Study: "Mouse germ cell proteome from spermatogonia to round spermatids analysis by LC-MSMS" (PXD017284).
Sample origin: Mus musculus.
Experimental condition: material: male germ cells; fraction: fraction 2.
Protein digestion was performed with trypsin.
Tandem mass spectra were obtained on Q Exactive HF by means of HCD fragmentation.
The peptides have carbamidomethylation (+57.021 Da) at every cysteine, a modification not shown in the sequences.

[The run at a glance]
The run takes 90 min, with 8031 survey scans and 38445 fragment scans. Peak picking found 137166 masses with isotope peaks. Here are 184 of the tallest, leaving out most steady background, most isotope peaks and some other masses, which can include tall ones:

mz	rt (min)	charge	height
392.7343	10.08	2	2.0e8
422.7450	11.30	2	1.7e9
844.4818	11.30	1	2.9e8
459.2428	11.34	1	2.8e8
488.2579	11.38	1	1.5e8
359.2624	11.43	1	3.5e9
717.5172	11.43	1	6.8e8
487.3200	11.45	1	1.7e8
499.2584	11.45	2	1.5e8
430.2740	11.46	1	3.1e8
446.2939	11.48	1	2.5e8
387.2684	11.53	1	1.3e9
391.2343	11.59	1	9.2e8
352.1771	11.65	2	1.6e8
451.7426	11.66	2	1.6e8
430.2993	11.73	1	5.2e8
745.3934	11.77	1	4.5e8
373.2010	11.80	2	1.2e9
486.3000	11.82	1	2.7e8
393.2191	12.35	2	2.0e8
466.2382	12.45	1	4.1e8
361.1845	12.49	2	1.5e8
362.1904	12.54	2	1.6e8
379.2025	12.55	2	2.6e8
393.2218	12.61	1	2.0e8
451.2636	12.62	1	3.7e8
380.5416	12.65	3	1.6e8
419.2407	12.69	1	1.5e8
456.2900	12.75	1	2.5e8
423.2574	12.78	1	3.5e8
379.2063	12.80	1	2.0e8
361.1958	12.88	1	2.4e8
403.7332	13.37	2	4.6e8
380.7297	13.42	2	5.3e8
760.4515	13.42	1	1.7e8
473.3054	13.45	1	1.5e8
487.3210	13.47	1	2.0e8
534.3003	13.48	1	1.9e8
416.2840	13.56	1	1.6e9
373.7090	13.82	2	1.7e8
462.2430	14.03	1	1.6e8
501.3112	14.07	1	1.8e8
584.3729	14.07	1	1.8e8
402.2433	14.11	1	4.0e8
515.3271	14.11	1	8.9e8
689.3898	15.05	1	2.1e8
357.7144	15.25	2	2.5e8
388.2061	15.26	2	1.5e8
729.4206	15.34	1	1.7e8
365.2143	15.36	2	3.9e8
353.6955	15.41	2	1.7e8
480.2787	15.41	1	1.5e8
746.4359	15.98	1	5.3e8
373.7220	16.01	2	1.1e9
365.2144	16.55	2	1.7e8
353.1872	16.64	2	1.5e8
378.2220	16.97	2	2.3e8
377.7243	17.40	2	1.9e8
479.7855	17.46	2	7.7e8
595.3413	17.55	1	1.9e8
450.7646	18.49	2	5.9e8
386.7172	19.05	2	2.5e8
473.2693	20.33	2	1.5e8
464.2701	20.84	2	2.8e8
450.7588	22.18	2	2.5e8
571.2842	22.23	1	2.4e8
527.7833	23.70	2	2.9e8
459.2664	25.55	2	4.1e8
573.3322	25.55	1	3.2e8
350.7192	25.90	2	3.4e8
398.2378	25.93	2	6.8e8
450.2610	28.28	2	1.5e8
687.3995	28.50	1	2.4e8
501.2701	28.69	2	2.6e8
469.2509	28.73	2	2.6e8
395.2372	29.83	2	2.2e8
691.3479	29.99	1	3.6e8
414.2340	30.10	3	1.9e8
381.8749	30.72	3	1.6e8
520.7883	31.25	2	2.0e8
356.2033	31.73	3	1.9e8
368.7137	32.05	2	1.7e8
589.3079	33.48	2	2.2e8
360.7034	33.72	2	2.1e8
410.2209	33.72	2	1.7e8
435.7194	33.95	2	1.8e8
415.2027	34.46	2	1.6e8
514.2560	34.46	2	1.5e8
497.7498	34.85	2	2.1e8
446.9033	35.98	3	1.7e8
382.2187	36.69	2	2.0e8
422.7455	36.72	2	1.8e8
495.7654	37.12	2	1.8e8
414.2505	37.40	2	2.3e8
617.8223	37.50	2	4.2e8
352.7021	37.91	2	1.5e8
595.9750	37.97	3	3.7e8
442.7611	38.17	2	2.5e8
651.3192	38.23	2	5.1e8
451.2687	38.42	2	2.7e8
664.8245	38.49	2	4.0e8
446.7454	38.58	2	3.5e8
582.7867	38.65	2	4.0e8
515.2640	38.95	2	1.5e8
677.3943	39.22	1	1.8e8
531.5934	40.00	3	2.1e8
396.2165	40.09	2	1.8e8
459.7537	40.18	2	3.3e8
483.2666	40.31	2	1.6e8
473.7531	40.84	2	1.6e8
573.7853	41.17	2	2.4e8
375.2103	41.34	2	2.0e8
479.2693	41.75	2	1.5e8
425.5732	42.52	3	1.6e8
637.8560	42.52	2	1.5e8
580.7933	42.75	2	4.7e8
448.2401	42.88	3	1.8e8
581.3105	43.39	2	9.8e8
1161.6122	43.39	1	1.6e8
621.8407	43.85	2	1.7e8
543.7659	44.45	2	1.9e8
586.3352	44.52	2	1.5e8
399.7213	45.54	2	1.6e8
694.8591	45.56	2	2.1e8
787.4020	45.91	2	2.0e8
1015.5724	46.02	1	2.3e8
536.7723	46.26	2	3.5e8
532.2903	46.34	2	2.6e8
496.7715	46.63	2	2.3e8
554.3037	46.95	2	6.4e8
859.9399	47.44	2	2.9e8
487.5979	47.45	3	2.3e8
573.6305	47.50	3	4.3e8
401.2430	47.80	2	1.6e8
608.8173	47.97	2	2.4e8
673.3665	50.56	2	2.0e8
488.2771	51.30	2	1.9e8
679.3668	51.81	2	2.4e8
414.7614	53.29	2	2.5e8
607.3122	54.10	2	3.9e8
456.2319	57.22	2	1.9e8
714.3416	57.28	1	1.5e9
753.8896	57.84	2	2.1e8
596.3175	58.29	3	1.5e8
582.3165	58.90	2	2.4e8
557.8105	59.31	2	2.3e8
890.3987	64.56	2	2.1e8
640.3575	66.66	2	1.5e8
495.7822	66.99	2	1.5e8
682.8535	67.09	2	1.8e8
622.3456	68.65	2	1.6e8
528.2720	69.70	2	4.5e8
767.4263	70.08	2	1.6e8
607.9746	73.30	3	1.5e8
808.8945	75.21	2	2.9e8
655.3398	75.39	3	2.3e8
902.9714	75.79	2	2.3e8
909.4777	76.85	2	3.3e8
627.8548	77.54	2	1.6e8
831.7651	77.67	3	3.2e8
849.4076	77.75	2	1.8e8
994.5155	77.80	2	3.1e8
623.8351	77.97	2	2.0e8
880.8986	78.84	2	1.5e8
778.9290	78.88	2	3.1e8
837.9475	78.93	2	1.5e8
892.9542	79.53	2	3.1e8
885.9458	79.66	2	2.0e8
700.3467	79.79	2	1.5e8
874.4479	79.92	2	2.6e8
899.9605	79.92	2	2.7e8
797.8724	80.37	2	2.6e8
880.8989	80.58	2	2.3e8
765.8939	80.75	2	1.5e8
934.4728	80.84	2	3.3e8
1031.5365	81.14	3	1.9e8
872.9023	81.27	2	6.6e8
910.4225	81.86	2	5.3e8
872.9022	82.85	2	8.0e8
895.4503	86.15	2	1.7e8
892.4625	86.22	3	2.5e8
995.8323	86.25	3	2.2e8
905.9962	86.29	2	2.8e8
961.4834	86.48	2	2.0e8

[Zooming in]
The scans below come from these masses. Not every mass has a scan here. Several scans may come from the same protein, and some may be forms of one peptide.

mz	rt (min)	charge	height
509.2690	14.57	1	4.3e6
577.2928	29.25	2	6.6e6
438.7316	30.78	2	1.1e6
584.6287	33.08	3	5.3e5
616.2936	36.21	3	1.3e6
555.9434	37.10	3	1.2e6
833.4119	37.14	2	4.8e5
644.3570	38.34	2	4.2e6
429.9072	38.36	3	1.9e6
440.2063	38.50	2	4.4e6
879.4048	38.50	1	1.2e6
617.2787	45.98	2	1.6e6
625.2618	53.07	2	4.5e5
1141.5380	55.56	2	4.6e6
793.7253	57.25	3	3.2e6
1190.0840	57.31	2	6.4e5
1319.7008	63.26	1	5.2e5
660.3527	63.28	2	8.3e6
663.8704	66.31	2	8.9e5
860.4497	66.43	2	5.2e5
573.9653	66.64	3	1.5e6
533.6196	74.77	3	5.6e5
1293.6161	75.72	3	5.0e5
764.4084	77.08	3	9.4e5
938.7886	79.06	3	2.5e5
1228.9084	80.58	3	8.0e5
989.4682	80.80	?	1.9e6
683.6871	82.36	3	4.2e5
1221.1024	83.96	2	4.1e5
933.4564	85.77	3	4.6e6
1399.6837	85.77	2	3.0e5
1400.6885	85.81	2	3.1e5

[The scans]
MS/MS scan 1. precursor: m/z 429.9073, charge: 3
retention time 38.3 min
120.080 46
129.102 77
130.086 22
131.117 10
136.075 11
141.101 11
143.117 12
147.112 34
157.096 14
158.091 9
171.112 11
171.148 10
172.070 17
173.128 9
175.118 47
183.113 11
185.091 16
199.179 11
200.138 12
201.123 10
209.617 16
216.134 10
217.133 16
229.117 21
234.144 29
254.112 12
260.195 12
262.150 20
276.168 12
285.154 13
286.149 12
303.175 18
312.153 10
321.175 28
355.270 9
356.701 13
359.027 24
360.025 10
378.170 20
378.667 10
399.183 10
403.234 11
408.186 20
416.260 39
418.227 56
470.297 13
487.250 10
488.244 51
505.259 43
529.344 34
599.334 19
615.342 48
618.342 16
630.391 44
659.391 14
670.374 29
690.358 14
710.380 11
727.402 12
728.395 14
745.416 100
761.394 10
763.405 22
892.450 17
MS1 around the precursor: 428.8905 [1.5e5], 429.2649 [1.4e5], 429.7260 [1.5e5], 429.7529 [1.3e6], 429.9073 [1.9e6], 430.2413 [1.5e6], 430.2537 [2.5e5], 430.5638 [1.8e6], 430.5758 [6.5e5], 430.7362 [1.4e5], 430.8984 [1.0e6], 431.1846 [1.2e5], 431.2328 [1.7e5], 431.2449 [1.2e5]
Peak annotations: y1-H2O = 129.102 | y4 = 418.227 | y5 = 505.259 | y1 = 147.112 | y2 = 234.144 | b6 = 670.374 | y3 = 321.175 | y1-NH3 = 130.086 | b5 = 599.334 | y6 = 618.342 | y4 2+ = 209.617 | b4 = 470.297 | y2-H2O = 216.134 | y5-H2O = 487.250 | b3 = 355.270
Peptide: KLLDEALSPSSK
Certainty: 0.99
Protein: Chromosome alignment-maintaining phosphoprotein 1 (Champ1, Q8K327)

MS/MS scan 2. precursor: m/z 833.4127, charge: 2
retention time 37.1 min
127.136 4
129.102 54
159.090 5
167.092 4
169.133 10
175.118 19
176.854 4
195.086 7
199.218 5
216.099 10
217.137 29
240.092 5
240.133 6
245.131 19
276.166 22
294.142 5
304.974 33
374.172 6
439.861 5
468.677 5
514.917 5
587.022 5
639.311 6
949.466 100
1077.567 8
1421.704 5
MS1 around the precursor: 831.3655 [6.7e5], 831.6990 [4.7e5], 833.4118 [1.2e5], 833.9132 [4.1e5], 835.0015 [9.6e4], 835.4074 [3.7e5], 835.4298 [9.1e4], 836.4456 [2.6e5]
Peak annotations: y8 = 949.466 | a2 = 217.137 | y2 = 276.166 | y1 = 175.118 | b2 = 245.131 | internal-SQ = 216.099 | y9 = 1077.567 | y5 = 639.311 | b3 = 374.172 | y12 = 1421.704
Peptide: IMESQKPNVFSETR
Certainty: 0.99
Protein: Chromosome alignment-maintaining phosphoprotein 1 (Champ1, Q8K327)

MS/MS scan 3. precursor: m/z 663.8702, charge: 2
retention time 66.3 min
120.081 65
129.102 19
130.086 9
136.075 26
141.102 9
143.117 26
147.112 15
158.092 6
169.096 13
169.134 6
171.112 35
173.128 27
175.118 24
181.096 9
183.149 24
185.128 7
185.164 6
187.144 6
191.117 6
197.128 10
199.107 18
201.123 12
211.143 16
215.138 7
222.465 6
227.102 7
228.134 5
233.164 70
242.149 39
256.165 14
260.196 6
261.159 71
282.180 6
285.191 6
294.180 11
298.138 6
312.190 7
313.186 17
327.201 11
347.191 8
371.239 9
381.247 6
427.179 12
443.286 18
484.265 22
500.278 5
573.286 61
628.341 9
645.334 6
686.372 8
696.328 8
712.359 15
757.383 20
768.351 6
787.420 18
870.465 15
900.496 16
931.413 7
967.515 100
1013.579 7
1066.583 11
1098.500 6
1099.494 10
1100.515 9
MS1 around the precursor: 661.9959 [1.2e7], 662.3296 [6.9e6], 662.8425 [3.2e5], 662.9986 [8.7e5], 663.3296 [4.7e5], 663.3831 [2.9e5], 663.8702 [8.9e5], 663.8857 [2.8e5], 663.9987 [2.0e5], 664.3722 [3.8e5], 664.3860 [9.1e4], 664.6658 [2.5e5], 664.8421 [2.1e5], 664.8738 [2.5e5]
Peak annotations: y8 = 967.515 | b2 = 261.159 | a2 = 233.164 | imm. F = 120.081 | y1 = 175.118 | y8 2+ = 484.265 | y6 = 757.383 | y7 = 870.465 | y9 = 1066.583 | y3 = 371.239 | y5 = 628.341 | y1-NH3 = 158.092 | y4 = 500.278
Peptide: FLVPLEQEPVR
Certainty: 0.99
Protein: DNA-(apurinic or apyrimidinic site) endonuclease 2 (Apex2, Q68G58)

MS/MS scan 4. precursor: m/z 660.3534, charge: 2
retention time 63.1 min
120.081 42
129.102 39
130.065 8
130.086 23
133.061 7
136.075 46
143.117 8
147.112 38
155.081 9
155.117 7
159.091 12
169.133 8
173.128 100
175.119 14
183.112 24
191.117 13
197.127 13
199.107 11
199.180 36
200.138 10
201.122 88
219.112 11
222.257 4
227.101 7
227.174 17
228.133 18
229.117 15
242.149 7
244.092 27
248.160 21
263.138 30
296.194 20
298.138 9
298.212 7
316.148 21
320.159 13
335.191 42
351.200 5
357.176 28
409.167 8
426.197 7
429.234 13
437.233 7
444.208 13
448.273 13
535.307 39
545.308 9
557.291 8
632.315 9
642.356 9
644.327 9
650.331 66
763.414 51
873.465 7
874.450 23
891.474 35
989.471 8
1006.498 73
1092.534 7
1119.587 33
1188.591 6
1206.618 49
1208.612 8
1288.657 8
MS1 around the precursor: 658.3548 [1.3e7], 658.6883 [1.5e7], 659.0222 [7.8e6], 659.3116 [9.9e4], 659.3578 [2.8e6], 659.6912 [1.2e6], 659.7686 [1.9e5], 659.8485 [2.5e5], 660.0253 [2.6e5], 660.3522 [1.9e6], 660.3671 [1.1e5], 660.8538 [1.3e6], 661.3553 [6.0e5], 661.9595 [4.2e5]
Peak annotations: a2 = 173.128 | b2 = 201.122 | y9 = 1006.498 | y6 = 650.331 | y7 = 763.414 | y11 = 1206.618 | y3 = 335.191 | y5 = 535.307 | y1-H2O = 129.102 | y1 = 147.112 | y8 = 891.474 | y10 = 1119.587 | internal-LDQ = 357.176 | internal-DQ = 244.092 | b2-H2O = 183.112 | y1-NH3 = 130.086 | y8-NH3 = 874.450 | y2 = 248.160 | internal-SLD = 316.148 | b3-H2O = 296.194 | internal-LD = 229.117 | internal-SLDQ = 444.208 | b4 = 429.234 | y4 = 448.273 | internal-SLD-H2O = 298.138 | y6-H2O = 632.315 | y9-NH3 = 989.471 | b5 = 557.291 | y8-H2O 2+ = 437.233 | y8-H2O = 873.465 | internal-QI = 242.149 | y11-H2O = 1188.591
Peptide: ISLDQIDSLSTK
Certainty: 0.99
Protein: DNA primase large subunit (Prim2, P33610)

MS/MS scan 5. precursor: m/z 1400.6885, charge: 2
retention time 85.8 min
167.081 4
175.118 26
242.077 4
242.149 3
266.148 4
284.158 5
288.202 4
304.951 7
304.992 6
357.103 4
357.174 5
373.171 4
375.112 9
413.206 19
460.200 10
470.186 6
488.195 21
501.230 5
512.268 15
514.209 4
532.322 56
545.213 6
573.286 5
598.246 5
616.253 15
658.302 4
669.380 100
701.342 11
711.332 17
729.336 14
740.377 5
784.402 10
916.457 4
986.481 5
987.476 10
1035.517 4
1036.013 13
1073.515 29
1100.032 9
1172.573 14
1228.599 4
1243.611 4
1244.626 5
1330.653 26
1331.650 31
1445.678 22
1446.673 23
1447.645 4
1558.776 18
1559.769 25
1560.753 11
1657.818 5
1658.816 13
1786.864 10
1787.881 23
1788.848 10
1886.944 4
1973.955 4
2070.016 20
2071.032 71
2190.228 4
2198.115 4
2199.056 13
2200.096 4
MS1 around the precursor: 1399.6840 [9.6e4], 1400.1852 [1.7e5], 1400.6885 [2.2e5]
Peak annotations: y5 = 669.380 | y19 iso1 = 2071.032 | y4 = 532.322 | y12 iso1 = 1331.650 | y9 = 1073.515 | y12 = 1330.653 | y1 = 175.118 | y14 iso1 = 1559.769 | y16 iso1 = 1787.881 | y13 iso1 = 1446.673 | y13 = 1445.678 | b5 = 488.195 | y19 = 2070.016 | y14 = 1558.776 | b8-H2O = 711.332 | internal-PSVEV = 512.268 | b8 = 729.336 | y10 = 1172.573 | y15 iso1 = 1658.816 | y19 2+ iso1 = 1036.013 | a8 = 701.342 | y16 = 1786.864 | y8 iso1 = 987.476 | y6 = 784.402 | a5 = 460.200 | internal-DDSG = 375.112 | b5-H2O = 470.186 | y8 = 986.481 | internal-PSV = 284.158 | y15 = 1657.818 | y11 = 1243.611 | internal-PSV-H2O = 266.148 | internal-DSGI = 373.171 | y2 = 288.202 | b7 = 658.302 | y19 2+ = 1035.517 | internal-IGA = 242.149
Peptide: LDDSGIGAPSVEVLDSAVSAMDHPFLR as its M+2 isotope
Certainty: 0.99
Protein: Protein FAM221A (Fam221a, Q8C790)

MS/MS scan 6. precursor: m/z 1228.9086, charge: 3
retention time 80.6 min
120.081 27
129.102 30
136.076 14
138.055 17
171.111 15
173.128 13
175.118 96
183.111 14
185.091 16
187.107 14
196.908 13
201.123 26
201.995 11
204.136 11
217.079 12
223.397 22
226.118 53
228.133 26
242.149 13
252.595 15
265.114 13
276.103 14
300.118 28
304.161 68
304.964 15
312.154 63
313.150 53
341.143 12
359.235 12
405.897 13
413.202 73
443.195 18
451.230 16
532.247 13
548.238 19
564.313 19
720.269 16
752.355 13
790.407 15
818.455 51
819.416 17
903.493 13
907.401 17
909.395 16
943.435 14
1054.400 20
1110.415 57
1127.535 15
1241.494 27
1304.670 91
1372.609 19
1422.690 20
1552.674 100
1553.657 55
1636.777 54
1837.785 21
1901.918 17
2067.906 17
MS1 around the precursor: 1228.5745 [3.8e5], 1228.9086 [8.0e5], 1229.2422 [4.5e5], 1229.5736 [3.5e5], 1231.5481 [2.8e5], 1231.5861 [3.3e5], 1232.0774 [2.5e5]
Peak annotations: y14 = 1552.674 | y1 = 175.118 | b13 = 1304.670 | y2 = 304.161 | internal-VPD = 312.154 | y10 = 1110.415 | imm. F = 120.081 | y11 = 1241.494 | y17 = 1837.785 | y4 = 548.238 | internal-PDVM = 443.195 | y19 = 2067.906 | y6 = 720.269 | b8 = 790.407 | b9 = 903.493
Peptide: KSPASTFALSSQVPDVMVVGEPTLMGGEFGDEDER as its M+2 isotope
Certainty: 0.90
Protein: LIM domain-binding protein 1 (Ldb1, P70662)

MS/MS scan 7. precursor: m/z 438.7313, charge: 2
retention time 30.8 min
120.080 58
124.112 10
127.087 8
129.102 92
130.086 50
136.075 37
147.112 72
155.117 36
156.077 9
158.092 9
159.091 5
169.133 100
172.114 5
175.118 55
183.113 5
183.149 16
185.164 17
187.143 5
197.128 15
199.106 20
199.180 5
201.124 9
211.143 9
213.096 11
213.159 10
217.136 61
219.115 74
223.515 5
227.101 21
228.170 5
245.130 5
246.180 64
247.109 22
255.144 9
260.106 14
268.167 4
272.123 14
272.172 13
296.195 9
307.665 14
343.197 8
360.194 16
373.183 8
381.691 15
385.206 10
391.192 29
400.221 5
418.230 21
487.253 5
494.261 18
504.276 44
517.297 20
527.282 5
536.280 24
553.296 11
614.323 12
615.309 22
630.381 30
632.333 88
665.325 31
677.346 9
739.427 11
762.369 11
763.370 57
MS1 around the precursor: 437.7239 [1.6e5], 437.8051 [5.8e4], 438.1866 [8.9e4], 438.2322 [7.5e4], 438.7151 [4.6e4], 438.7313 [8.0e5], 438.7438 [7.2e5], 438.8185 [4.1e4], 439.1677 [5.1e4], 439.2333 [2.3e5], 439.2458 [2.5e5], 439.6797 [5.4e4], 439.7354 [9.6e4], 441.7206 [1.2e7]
Peak annotations: y5 = 632.333 | a2 = 217.136 | y6 = 763.370 | y1 = 175.118 | y4 = 504.276 | y3 = 391.192 | y5-NH3 = 615.309 | y5-H2O 2+ = 307.665 | y5-H2O = 614.323 | y1-NH3 = 158.092 | y3-H2O = 373.183 | y4-NH3 = 487.253 | b2 = 245.130
Peptide: IMQLSER
Certainty: 0.99
Protein: TatD DNase domain containing 3 (Tatdn3, E9QL22)
Likely co-fragmented peptide: M[+15.9949]VLVGDVK [z=2] - y1 = 147.112 | y2 = 246.180 | b2 = 247.109 | b3 = 360.194 | y4 = 418.230 | y5 = 517.297 | y6 = 630.381

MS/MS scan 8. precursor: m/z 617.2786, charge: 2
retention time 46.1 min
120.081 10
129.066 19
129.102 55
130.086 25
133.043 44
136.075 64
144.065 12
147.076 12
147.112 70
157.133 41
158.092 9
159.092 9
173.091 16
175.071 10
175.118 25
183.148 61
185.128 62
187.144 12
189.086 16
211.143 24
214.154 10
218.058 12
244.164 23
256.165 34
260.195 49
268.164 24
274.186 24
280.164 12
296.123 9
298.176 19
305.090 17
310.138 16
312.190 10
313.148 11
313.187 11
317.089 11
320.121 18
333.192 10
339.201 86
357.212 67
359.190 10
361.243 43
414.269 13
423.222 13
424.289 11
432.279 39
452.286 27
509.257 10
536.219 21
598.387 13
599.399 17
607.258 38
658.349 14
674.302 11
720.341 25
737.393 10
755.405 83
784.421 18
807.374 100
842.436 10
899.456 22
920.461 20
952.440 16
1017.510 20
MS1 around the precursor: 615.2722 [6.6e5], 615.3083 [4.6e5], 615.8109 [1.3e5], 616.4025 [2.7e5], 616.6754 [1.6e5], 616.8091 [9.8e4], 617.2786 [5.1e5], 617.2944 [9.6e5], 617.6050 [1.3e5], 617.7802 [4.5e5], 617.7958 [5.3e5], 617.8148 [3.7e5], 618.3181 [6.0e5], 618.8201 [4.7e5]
Peak annotations: y6 = 755.405 | y1 = 147.112 | y1-H2O = 129.102 | imm. C(cam) = 133.043 | y1-NH3 = 130.086 | y8 = 899.456 | y5 = 658.349 | a2 = 147.076 | b3-H2O = 317.089 | y7 = 842.436 | y2 = 333.192 | b2 = 175.071 | y6-H2O = 737.393 | imm. W = 159.092
Peptide: SSCGSPPDLWK
Certainty: 0.99
Protein: Chromosome alignment-maintaining phosphoprotein 1 (Champ1, Q8K327)
Likely co-fragmented peptide: DTPLSLACSGGR [z=2] - y1 = 175.118 | y5 = 536.219 | y6 = 607.258 | y7 = 720.341 | y8 = 807.374 | y9 = 920.461 | y10 = 1017.510

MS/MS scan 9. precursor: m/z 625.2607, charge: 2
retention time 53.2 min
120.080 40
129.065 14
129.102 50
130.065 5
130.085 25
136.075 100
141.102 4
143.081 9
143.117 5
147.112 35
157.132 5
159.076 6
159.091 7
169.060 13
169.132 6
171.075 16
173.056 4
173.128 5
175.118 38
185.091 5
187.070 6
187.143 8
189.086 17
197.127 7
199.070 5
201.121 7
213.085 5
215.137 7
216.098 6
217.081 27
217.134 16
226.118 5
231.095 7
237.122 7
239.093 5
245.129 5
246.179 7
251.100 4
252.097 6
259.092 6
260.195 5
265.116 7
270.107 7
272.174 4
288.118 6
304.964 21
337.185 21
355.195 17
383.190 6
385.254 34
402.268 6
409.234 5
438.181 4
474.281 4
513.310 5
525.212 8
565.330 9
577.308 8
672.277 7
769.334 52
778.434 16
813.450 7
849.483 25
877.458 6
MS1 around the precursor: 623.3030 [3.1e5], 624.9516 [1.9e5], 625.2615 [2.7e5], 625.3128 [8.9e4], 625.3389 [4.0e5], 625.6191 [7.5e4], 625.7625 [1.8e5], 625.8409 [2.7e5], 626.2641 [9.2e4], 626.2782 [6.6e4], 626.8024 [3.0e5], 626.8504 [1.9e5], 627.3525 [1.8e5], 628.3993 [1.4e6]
Peak annotations: imm. Y = 136.075 | y6 = 769.334 | y1-H2O = 129.102 | imm. F = 120.080 | y1 = 147.112 | b2 = 217.081 | y1-NH3 = 130.085 | a2 = 189.086 | y4 = 525.212 | y5 = 672.277 | b2-H2O = 199.070 | y3 = 438.181
Peptide: TDYTPFSCMK
Certainty: 0.99
Protein: DNA primase large subunit (Prim2, P33610)
Likely co-fragmented peptide: EGTIANVYGVVK [z=2] - b2 = 187.070 | y2 = 246.179 | b3 = 288.118 | y4 = 402.268 | y5 = 565.330 | y8 = 849.483

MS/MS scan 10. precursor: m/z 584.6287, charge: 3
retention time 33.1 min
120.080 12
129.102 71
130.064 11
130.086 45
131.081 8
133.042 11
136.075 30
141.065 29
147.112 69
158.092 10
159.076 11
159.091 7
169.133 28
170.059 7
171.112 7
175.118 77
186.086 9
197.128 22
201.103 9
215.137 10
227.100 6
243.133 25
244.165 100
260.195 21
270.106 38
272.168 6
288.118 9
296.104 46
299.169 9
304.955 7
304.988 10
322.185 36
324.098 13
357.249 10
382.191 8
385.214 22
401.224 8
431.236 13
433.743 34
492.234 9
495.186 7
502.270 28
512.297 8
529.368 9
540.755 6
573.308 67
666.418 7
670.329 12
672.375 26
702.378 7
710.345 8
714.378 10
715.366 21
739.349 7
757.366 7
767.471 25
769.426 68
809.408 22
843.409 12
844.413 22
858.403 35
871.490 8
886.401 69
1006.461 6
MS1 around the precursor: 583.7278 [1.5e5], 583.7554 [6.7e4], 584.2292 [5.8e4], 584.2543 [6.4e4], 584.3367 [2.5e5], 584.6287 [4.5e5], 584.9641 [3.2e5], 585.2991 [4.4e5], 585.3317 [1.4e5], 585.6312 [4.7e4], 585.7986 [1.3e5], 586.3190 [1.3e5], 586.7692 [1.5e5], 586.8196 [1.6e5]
Peak annotations: y1 = 175.118 | b8 = 886.401 | y8 = 769.426 | y6 = 573.308 | internal-PGD = 270.106 | a8 = 858.403 | y9 2+ = 433.743 | y5 = 502.270 | y7 = 672.375 | y8 2+ = 385.214 | y4 = 431.236 | b6 = 670.329 | imm. F = 120.080 | y1-NH3 = 158.092 | b9 2+ = 492.234 | internal-VAAG = 299.169 | b3 = 401.224 | b7 = 757.366 | b7-H2O = 739.349 | b10 2+ = 540.755
Peptide: PFRPGDSEPPVAAGAQR
Certainty: 0.99
Protein: Zyxin (Zyx, Q62523)

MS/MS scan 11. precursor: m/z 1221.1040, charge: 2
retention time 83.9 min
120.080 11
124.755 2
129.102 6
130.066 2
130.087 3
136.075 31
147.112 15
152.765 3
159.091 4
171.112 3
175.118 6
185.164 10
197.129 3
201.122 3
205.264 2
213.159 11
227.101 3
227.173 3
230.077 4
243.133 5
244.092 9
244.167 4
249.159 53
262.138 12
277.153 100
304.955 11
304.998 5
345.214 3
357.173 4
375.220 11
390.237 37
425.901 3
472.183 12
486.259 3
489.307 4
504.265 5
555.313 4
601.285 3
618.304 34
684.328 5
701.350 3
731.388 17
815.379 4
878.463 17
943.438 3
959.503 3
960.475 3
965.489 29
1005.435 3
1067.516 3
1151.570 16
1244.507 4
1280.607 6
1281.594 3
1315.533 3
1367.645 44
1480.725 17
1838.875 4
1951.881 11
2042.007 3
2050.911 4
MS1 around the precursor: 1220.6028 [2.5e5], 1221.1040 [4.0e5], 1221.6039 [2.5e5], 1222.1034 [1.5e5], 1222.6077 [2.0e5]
Peak annotations: b2 = 277.153 | a2 = 249.159 | y11 = 1367.645 | b3 = 390.237 | y5 = 618.304 | imm. Y = 136.075 | y8 = 965.489 | y7 = 878.463 | y6 = 731.388 | y12 = 1480.725 | y9 = 1151.570 | y1 = 147.112 | y2 = 262.138 | y3 = 375.220 | imm. F = 120.080 | internal-IV = 213.159 | y16 = 1951.881 | internal-IV-CO = 185.164 | internal-NE = 244.092 | y10 = 1280.607 | y1-H2O = 129.102 | y4 = 504.265 | y11 2+ = 684.328 | internal-EL = 243.133 | b4 = 489.307 | imm. W = 159.091 | internal-ND = 230.077 | internal-INE = 357.173 | b7-NH3 = 815.379 | b8-NH3 = 943.438 | b8 = 960.475 | y1-NH3 = 130.087 | internal-IS = 201.122 | y4-H2O = 486.259 | internal-LI = 227.173 | y5-NH3 = 601.285 | b6-NH3 = 701.350
Peptide: YLIVNDNQISEWSFINELDK as its M+1 isotope
Certainty: 0.99
Protein: Tubulin-specific chaperone E (Tbce, Q8CIV8)

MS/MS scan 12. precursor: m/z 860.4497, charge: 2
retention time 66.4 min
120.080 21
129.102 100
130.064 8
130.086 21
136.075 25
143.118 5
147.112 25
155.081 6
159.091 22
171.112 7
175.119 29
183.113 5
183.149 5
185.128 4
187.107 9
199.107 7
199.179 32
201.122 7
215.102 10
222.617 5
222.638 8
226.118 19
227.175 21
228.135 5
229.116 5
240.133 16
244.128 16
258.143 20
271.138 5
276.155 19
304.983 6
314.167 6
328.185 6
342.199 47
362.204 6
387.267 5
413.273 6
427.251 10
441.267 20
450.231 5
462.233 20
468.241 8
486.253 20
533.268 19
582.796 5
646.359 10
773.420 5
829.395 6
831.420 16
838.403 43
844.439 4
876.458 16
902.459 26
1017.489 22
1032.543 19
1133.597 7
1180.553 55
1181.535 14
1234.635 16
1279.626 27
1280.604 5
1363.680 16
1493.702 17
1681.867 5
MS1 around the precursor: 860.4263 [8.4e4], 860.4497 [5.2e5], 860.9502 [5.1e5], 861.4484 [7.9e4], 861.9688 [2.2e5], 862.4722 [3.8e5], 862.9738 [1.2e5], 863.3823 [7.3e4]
Peak annotations: y1-H2O = 129.102 | y1 = 147.112 | imm. W = 159.091 | y1-NH3 = 130.086 | b4 = 486.253 | y3 = 462.233 | y2-H2O = 258.143 | y9 = 1032.543 | y4 = 533.268 | y2 = 276.155 | y12 = 1363.680 | y11 = 1234.635 | y7 = 876.458 | y5 = 646.359 | b4-H2O = 468.241 | y10 = 1133.597 | a2 = 201.122 | b2 = 229.116 | b8 = 844.439
Peptide: LDKETTGVMVLAWEK
Certainty: 0.99
Protein: Pseudouridylate synthase RPUSD4, mitochondrial (Rpusd4, Q9CWX4)

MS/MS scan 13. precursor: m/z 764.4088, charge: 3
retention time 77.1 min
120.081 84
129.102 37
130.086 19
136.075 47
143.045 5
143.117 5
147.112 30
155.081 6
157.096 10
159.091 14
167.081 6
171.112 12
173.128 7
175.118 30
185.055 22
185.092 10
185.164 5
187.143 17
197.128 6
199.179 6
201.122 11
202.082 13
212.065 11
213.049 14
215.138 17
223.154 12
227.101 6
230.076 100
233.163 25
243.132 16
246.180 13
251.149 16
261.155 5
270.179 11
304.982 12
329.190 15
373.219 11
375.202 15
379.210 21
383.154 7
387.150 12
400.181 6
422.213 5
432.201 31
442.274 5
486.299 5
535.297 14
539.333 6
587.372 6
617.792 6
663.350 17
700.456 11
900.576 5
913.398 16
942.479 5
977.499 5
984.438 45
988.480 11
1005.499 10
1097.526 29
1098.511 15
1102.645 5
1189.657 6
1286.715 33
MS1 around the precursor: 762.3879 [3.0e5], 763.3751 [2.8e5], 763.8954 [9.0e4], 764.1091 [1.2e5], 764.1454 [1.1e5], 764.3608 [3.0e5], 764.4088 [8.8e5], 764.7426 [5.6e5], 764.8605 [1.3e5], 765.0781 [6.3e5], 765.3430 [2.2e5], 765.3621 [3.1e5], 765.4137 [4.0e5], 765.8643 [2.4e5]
Peak annotations: b2 = 230.076 | y1-H2O = 129.102 | y12 = 1286.715 | y1 = 147.112 | y1-NH3 = 130.086 | b2-NH3 = 213.049 | y2 = 246.180 | a2 = 202.082 | internal-PSSD = 387.150 | b9-NH3 = 988.480 | y6 = 700.456 | b2-H2O = 212.065 | internal-LGV = 270.179 | b9 = 1005.499 | b4-NH3 = 383.154 | y3 2+ = 173.128 | y5 = 587.372 | b4 = 400.181 | y11 = 1189.657 | y8-NH3 2+ = 442.274 | internal-GVQH = 422.213 | y8 = 900.576
Peptide: DNLGVQHLQPSSDSLLLEVVK
Certainty: 0.99
Protein: Neurobeachin like 1 (Nbeal1, E9PYP2)
Likely co-fragmented peptide: FFHLAFEEEFGR [z=2] - y1 = 175.118 | y3 = 379.210 | b3 = 432.201 | y7 = 913.398 | y8 = 984.438 | y9 = 1097.526

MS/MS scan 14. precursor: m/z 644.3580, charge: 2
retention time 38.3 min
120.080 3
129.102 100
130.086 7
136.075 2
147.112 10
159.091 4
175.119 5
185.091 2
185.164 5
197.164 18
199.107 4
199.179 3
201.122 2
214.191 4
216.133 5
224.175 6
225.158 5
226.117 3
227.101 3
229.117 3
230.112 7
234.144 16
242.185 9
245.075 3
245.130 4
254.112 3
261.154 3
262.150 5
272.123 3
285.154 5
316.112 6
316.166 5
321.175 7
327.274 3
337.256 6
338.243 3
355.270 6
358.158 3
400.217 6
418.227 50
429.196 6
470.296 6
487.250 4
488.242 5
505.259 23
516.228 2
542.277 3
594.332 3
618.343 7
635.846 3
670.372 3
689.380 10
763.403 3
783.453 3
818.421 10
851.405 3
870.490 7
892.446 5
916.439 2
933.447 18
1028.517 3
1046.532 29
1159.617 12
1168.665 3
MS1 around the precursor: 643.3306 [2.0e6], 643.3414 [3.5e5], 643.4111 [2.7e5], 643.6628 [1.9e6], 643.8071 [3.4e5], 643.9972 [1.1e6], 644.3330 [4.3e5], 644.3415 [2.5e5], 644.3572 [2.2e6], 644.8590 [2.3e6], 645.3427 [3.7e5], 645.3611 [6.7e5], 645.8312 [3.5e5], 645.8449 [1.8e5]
The same neutral mass as scan 1, in a different charge state and at about the same time. Shared peaks include scan 1's b4, b6, y1, y2, y3, y4, y5 and y6.
Peak annotations: y1-H2O = 129.102 | y4 = 418.227 | y10 = 1046.532 | y5 = 505.259 | y9 = 933.447 | y2 = 234.144 | y11 = 1159.617 | y1 = 147.112 | y8 = 818.421 | y7 = 689.380 | b2 = 242.185 | y1-NH3 = 130.086 | y6 = 618.343 | b8 = 870.490 | y3 = 321.175 | y4-H2O = 400.217 | b3 = 355.270 | internal-LDEA = 429.196 | internal-DEA = 316.112 | b2-H2O = 224.175 | b4 = 470.296 | b3-H2O = 337.256 | b2-NH3 = 225.158 | y2-H2O = 216.133 | a2 = 214.191 | y5-H2O = 487.250 | internal-SPS-H2O = 254.112 | b6 = 670.372 | internal-SPS = 272.123 | precursor-NH3 2+ = 635.846 | b7 = 783.453 | internal-LD = 229.117 | internal-LDE = 358.158 | internal-DE = 245.075 | y10-H2O = 1028.517 | b3-NH3 = 338.243 | a3 = 327.274 | internal-SP = 185.091 | internal-LS = 201.122
Peptide: KLLDEALSPSSK
Certainty: 0.99
Protein: Chromosome alignment-maintaining phosphoprotein 1 (Champ1, Q8K327)
Likely co-fragmented peptide: LGNIEFKPESR [z=2] - y1 = 175.119 | y2 = 262.150 | b3 = 285.154 | y4 = 488.242 | y6 = 763.403 | y7 = 892.446

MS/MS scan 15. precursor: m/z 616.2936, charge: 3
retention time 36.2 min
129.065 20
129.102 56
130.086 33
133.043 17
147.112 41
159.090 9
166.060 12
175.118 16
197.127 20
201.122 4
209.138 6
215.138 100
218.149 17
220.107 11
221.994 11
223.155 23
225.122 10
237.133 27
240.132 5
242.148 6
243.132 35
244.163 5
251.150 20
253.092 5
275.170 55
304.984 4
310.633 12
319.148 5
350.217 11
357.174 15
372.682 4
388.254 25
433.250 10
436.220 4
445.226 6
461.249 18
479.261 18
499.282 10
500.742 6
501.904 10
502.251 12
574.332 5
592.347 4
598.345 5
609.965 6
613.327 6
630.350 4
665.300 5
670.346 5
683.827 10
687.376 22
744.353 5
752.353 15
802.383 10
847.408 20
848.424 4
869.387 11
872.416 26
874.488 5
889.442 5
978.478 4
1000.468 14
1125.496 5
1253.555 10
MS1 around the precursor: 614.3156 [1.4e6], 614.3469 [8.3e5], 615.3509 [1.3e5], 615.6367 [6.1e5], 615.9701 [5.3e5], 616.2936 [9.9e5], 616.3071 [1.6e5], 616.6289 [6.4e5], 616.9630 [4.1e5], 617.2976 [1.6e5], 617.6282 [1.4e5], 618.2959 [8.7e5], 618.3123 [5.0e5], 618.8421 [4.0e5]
Peak annotations: none made
Peptide: none found

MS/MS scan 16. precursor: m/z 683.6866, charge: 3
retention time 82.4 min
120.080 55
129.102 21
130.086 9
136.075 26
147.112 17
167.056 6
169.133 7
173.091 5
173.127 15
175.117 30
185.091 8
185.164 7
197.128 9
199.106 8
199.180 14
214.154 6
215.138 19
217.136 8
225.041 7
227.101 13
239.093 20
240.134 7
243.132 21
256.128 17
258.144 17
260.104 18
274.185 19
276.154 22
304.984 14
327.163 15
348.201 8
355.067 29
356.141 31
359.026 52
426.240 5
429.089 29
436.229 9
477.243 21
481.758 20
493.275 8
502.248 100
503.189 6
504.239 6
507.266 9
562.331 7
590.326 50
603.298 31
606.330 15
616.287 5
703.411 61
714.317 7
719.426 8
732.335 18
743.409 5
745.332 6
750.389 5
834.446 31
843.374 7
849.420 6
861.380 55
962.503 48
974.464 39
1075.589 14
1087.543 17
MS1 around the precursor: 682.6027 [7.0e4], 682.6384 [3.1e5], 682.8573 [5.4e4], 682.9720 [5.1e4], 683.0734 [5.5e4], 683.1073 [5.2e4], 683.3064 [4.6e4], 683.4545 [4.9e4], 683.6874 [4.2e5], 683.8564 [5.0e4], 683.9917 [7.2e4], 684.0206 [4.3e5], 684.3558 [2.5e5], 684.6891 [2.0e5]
Peak annotations: y4 = 502.248 | b6 = 703.411 | y7 = 861.380 | b5 = 590.326 | b8 = 962.503 | y8 = 974.464 | internal-PEE = 356.141 | b7 = 834.446 | y5 = 603.298 | y2 = 276.154 | y1-H2O = 129.102 | internal-EL = 243.132 | b4 = 477.243 | b8 2+ = 481.758 | internal-EL-CO = 215.138 | internal-MQ = 260.104 | y6 = 732.335 | y9 = 1087.543 | y1 = 147.112 | y2-H2O = 258.144 | b9 = 1075.589 | internal-PE = 227.101 | y1-NH3 = 130.086 | b3 = 348.201 | internal-TP = 199.106 | internal-LHEL = 493.275 | y7-H2O = 843.374 | a5 = 562.331
Peptide: PLHELIMQLLEETPEEK
Certainty: 0.99
Protein: Platelet-activating factor acetylhydrolase IB subunit alpha2 (Pafah1b2, Q61206)

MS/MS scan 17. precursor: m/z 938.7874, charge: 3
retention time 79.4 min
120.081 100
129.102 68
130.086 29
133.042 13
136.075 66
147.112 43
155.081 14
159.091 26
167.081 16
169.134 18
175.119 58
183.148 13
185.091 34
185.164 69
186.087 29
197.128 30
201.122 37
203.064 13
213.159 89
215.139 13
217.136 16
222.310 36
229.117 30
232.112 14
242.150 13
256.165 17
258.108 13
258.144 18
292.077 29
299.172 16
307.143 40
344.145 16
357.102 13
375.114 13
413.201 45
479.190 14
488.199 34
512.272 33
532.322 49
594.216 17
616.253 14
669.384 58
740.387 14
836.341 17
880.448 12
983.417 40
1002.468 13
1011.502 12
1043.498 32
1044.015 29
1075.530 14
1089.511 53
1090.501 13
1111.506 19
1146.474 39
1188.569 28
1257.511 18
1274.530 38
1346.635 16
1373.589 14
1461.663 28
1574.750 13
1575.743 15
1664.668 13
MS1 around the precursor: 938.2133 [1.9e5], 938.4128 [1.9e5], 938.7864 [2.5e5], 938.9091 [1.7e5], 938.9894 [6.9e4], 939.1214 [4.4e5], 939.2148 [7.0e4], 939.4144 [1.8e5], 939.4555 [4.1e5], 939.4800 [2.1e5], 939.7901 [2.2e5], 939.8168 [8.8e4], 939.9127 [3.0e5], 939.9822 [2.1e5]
Peak annotations: imm. F = 120.081 | y1 = 175.119 | y5 = 669.384 | y9 = 1089.511 | y4 = 532.322 | internal-PSVE = 413.201 | a2 = 201.122 | b5 = 488.199 | internal-PSVEV = 512.272 | y19 2+ = 1043.498 | b2 = 229.117 | y10 = 1188.569 | y13 = 1461.663 | internal-SGI = 258.144 | b3 = 344.145 | internal-GIGA = 299.172 | y12 = 1346.635 | y14 iso1 = 1575.743 | internal-IGA = 242.150 | y14 = 1574.750 | y8 = 1002.468 | internal-DDSG = 375.114
Peptide: LDDSGIGAPSVEVLDSAVSAM[+15.9949]DHPFLR
Certainty: 0.99
Protein: Protein FAM221A (Fam221a, Q8C790)

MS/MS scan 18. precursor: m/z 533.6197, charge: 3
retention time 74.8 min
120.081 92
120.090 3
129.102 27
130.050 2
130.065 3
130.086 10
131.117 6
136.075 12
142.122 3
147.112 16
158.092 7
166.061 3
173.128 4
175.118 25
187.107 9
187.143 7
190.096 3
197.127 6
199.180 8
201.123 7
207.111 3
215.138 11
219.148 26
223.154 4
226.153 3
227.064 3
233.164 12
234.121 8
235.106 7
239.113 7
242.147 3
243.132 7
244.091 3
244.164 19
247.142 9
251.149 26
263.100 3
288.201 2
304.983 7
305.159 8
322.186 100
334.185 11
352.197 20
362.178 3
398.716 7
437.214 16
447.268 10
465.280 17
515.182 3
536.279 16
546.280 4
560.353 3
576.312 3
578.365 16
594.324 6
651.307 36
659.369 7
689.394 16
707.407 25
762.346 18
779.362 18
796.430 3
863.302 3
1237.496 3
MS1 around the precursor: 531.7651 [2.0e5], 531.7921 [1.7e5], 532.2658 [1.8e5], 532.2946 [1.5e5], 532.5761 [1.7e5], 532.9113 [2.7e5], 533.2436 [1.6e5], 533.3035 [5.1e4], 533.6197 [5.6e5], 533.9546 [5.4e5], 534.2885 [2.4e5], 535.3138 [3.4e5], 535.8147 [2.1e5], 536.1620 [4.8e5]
Peak annotations: y2 = 322.186 | imm. F = 120.081 | y5 = 651.307 | b2 = 251.149 | b6 = 707.407 | y1 = 175.118 | b3 = 352.197 | y6 = 779.362 | y6-NH3 = 762.346 | b4 = 465.280 | y3 = 437.214 | b6-H2O = 689.394 | y4 = 536.279 | b5 = 578.365 | b3-H2O = 334.185 | internal-TL = 215.138 | b4-H2O = 447.268 | y2-NH3 = 305.159 | internal-DF-CO = 235.106 | y1-NH3 = 158.092 | internal-HT = 239.113 | internal-TL-CO = 187.143 | internal-LE = 243.132 | internal-TL-H2O = 197.127 | a2 = 223.154 | b5-H2O = 560.353 | internal-LQ = 242.147 | internal-QD = 244.091 | internal-DF = 263.100
Peptide: LHTLLELQDVDFR
Certainty: 0.99
Protein: Centrosomal protein of 72 kDa (Cep72, Q9D3R3)

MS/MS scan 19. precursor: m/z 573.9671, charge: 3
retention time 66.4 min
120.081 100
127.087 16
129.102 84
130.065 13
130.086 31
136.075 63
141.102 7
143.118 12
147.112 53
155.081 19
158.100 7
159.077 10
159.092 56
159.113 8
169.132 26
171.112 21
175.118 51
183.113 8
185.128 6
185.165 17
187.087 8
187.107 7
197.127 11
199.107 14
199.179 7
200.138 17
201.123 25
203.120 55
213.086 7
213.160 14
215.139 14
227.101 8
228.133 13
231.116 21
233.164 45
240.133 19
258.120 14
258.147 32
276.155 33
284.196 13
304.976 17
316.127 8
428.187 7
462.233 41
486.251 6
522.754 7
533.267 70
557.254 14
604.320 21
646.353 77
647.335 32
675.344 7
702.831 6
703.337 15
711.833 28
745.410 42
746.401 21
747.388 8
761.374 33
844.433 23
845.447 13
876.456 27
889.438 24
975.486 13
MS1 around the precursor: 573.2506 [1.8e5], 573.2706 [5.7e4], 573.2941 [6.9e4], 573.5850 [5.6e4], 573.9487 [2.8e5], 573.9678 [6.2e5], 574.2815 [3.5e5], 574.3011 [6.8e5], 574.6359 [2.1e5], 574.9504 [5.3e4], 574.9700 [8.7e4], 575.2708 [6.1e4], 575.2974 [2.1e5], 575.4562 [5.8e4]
Same neutral mass as scan 12, at another charge and at about the same time. Shared peaks include that scan's b4, b8, y1, y2, y3, y4, y5 and y7.
Peak annotations: y1-H2O = 129.102 | y5 = 646.353 | y4 = 533.267 | imm. W = 159.092 | y1 = 147.112 | y6 = 745.410 | y3 = 462.233 | y2 = 276.155 | y2-H2O = 258.147 | y1-NH3 = 130.086 | y7 = 876.456 | a2 = 201.123 | b8 = 844.433 | y13 2+ = 746.401 | b9 = 975.486 | internal-VLA = 284.196 | b4 = 486.251
Peptide: LDKETTGVMVLAWEK
Certainty: 0.99
Protein: Pseudouridylate synthase RPUSD4, mitochondrial (Rpusd4, Q9CWX4)

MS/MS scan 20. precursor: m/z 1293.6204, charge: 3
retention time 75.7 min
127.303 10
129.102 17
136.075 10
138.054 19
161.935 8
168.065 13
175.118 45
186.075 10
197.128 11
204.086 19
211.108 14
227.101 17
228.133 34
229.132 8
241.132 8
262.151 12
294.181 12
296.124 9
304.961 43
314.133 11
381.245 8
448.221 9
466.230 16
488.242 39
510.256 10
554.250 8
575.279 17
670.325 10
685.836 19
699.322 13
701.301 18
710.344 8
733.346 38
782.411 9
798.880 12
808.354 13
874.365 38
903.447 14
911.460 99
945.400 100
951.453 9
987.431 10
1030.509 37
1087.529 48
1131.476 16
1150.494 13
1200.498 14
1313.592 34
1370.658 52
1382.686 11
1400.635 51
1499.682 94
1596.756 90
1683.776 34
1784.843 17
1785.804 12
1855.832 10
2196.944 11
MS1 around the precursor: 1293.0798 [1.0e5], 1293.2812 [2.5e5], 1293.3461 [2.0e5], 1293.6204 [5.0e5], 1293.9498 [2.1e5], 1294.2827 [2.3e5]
Peak annotations: b10 = 945.400 | y14 = 1499.682 | y15 = 1596.756 | y13 = 1370.658 | b15 = 1400.635 | y11 = 1087.529 | y1 = 175.118 | y4 = 488.242 | b9 = 874.365 | y7 = 733.346 | y10 = 1030.509 | b14 = 1313.592 | y16 = 1683.776 | y13 2+ = 685.836 | internal-PE = 227.101 | y17 = 1784.843 | y5 = 575.279 | y15 2+ = 798.880 | y2 = 262.151 | b6-H2O 2+ = 314.133 | internal-PV = 197.128 | internal-PESPV = 510.256 | internal-PVLA = 381.245
Peptide: HSSFADTGAAPSALSPESPVLATSPEPWGPSLSASPESR as its M+1 isotope
Certainty: 0.90
Protein: Chromosome alignment-maintaining phosphoprotein 1 (Champ1, Q8K327)

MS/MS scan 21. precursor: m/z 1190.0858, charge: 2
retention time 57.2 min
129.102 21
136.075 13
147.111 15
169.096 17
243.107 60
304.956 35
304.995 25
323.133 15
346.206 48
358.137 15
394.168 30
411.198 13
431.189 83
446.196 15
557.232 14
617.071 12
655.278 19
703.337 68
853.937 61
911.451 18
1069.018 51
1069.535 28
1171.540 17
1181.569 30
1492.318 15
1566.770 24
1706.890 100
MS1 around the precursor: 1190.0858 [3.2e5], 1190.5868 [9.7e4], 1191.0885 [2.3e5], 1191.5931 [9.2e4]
Peak annotations: y16 = 1706.890 | internal-PAFD = 431.189 | y6 = 703.337 | y16 2+ = 853.937 | b2 = 243.107 | y20 2+ = 1069.018 | y3 = 346.206 | b4-NH3 = 394.168 | precursor-NH3 2+ = 1181.569 | y1-H2O = 129.102 | b6-H2O = 655.278 | y17 2+ = 911.451 | internal-PA = 169.096 | b3-NH3 = 323.133 | y1 = 147.111 | internal-PMEAQ = 557.232 | b4 = 411.198
Peptide: QNPAFDPAEARPTPALPMEAQK
Certainty: 0.90
Protein: Chromosome alignment-maintaining phosphoprotein 1 (Champ1, Q8K327)

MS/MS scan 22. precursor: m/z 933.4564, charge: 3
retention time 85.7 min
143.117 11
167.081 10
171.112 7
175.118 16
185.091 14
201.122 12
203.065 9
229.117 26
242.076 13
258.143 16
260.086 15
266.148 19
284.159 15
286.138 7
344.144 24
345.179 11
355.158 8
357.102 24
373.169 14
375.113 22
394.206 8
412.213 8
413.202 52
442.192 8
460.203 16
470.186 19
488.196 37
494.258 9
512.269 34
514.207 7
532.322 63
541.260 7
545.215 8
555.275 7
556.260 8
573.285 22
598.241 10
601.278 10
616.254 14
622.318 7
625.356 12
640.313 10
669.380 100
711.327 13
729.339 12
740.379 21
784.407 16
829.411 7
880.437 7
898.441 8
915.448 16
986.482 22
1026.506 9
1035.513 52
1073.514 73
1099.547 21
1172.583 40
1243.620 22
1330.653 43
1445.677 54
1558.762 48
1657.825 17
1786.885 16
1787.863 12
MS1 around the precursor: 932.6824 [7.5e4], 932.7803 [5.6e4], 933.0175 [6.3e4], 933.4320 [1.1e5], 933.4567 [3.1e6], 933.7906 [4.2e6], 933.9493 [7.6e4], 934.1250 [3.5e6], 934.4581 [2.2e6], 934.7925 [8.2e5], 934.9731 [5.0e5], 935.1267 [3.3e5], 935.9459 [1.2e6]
Against scan 17, this peptide measures about 15.99 Da lighter. Shared peaks include scan 17's b2, b3, b5, y1, y4 and y5. Moved by the same mass: scan 17's y8 to 986.482, y9 to 1073.514, y10 to 1172.583, y12 to 1330.653, y13 to 1445.677.
Peak annotations: y5 = 669.380 | y9 = 1073.514 | y4 = 532.322 | y13 = 1445.677 | y19 2+ = 1035.513 | internal-PSVE = 413.202 | y14 = 1558.762 | y12 = 1330.653 | y10 = 1172.583 | b5 = 488.196 | internal-PSVEV = 512.269 | b2 = 229.117 | b3 = 344.144 | a6 = 573.285 | y11 = 1243.620 | internal-DDSG = 375.113 | y8 = 986.482 | y21 2+ = 1099.547 | internal-PSV-H2O = 266.148 | b5-H2O = 470.186 | y15 = 1657.825 | y1 = 175.118 | y7 = 915.448 | y16 = 1786.885 | a5 = 460.203 | y6 = 784.407 | internal-SGI = 258.143 | internal-PSV = 284.159 | internal-DSG = 260.086 | internal-PS = 185.091 | internal-DSGI = 373.169 | b8-H2O = 711.327 | internal-DSG-H2O = 242.076 | a2 = 201.122 | internal-PSVEVL = 625.356 | b8 = 729.339 | internal-GI-CO = 143.117 | internal-PS-H2O = 167.081 | b6 = 601.278 | y19-H2O 2+ = 1026.506 | internal-DS = 203.065 | internal-GI = 171.112 | y15 2+ = 829.411 | y11 2+ = 622.318
Peptide: LDDSGIGAPSVEVLDSAVSAMDHPFLR
Certainty: 0.99
Protein: Protein FAM221A (Fam221a, Q8C790)

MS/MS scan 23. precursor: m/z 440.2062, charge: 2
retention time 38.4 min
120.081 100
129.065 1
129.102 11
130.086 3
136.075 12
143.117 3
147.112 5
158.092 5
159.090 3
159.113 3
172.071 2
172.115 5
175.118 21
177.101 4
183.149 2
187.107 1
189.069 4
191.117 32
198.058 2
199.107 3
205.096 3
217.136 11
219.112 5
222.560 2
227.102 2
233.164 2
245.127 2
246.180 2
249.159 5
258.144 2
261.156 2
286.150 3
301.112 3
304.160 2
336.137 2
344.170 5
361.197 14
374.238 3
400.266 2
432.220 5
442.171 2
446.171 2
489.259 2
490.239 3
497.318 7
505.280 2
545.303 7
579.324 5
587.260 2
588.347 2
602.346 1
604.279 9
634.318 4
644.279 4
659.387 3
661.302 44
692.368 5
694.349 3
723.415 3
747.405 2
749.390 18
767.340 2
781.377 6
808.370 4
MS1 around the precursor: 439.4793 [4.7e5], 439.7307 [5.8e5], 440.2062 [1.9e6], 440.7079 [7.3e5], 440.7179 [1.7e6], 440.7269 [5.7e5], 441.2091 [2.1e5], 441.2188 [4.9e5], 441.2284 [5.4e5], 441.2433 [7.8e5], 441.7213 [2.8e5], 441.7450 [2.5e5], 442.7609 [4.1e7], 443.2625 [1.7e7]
Peak annotations: imm. F = 120.081 | y5 = 661.302 | a2 = 191.117 | y1 = 175.118 | y2 = 361.197 | y4 = 604.279 | y1-NH3 = 158.092 | y2-NH3 = 344.170 | b2 = 219.112 | y5-NH3 = 644.279 | y6 = 808.370 | internal-FG-CO = 177.101 | imm. W = 159.090 | internal-FG = 205.096 | internal-GNE = 301.112 | y3 = 490.239 | y4-NH3 = 587.260 | internal-GN = 172.071
Peptide: AFGNEWR
Certainty: 0.99
Protein: Tubulin-specific chaperone E (Tbce, Q8CIV8)

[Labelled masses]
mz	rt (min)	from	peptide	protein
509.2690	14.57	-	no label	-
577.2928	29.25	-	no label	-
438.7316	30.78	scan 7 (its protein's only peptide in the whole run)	IMQLSER	Tatdn3 (rests on one peptide)
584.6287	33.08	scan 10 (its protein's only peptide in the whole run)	PFRPGDSEPPVAAGAQR	Zyx (rests on one peptide)
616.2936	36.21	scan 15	no label	-
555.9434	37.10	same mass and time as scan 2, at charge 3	IMESQKPNVFSETR	Champ1
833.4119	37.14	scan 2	IMESQKPNVFSETR	Champ1
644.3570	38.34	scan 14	KLLDEALSPSSK	Champ1
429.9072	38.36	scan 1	KLLDEALSPSSK	Champ1
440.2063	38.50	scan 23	AFGNEWR	Tbce
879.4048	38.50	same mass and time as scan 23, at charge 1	AFGNEWR	Tbce
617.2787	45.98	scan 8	SSCGSPPDLWK	Champ1
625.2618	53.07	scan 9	TDYTPFSCMK	Prim2
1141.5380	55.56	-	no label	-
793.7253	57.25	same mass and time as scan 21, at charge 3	QNPAFDPAEARPTPALPMEAQK	Champ1
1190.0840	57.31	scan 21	QNPAFDPAEARPTPALPMEAQK	Champ1
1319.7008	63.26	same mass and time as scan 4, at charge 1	ISLDQIDSLSTK	Prim2
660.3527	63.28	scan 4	ISLDQIDSLSTK	Prim2
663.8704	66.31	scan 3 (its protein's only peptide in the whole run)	FLVPLEQEPVR	Apex2 (rests on one peptide)
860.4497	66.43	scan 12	LDKETTGVMVLAWEK	Rpusd4
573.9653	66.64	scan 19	LDKETTGVMVLAWEK	Rpusd4
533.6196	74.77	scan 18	LHTLLELQDVDFR	Cep72
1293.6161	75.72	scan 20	HSSFADTGAAPSALSPESPVLATSPEPWGPSLSASPESR as its M+1 isotope	Champ1
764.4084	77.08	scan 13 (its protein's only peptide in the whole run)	DNLGVQHLQPSSDSLLLEVVK	Nbeal1 (rests on one peptide)
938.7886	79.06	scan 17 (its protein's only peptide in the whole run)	LDDSGIGAPSVEVLDSAVSAM[+15.9949]DHPFLR	Fam221a (rests on one peptide)
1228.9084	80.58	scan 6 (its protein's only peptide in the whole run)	KSPASTFALSSQVPDVMVVGEPTLMGGEFGDEDER as its M+2 isotope	Ldb1 (rests on one peptide)
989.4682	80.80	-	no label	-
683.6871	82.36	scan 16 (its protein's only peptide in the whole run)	PLHELIMQLLEETPEEK	Pafah1b2 (rests on one peptide)
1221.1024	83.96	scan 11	YLIVNDNQISEWSFINELDK as its M+1 isotope	Tbce
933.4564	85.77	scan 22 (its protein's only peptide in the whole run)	LDDSGIGAPSVEVLDSAVSAMDHPFLR	Fam221a (rests on one peptide)
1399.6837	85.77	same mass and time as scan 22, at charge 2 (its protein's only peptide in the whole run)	LDDSGIGAPSVEVLDSAVSAMDHPFLR	Fam221a (rests on one peptide)
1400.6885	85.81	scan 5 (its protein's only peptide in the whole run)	LDDSGIGAPSVEVLDSAVSAMDHPFLR as its M+2 isotope	Fam221a (rests on one peptide)

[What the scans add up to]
- Scans 1, 2, 8, 14, 20 and 21: 5 peptides of Chromosome alignment-maintaining phosphoprotein 1 (Champ1, Q8K327). These scans cover residues 115-136, 220-258, 460-470, 474-487 and 596-607 of its 802 residues.
- Scans 4 and 9: 2 peptides of DNA primase large subunit (Prim2, P33610). These scans cover residues 271-282 and 360-369 of its 505 residues.
- Scans 11 and 23: 2 peptides of Tubulin-specific chaperone E (Tbce, Q8CIV8). These scans cover residues 312-331 and 385-391 of its 524 residues.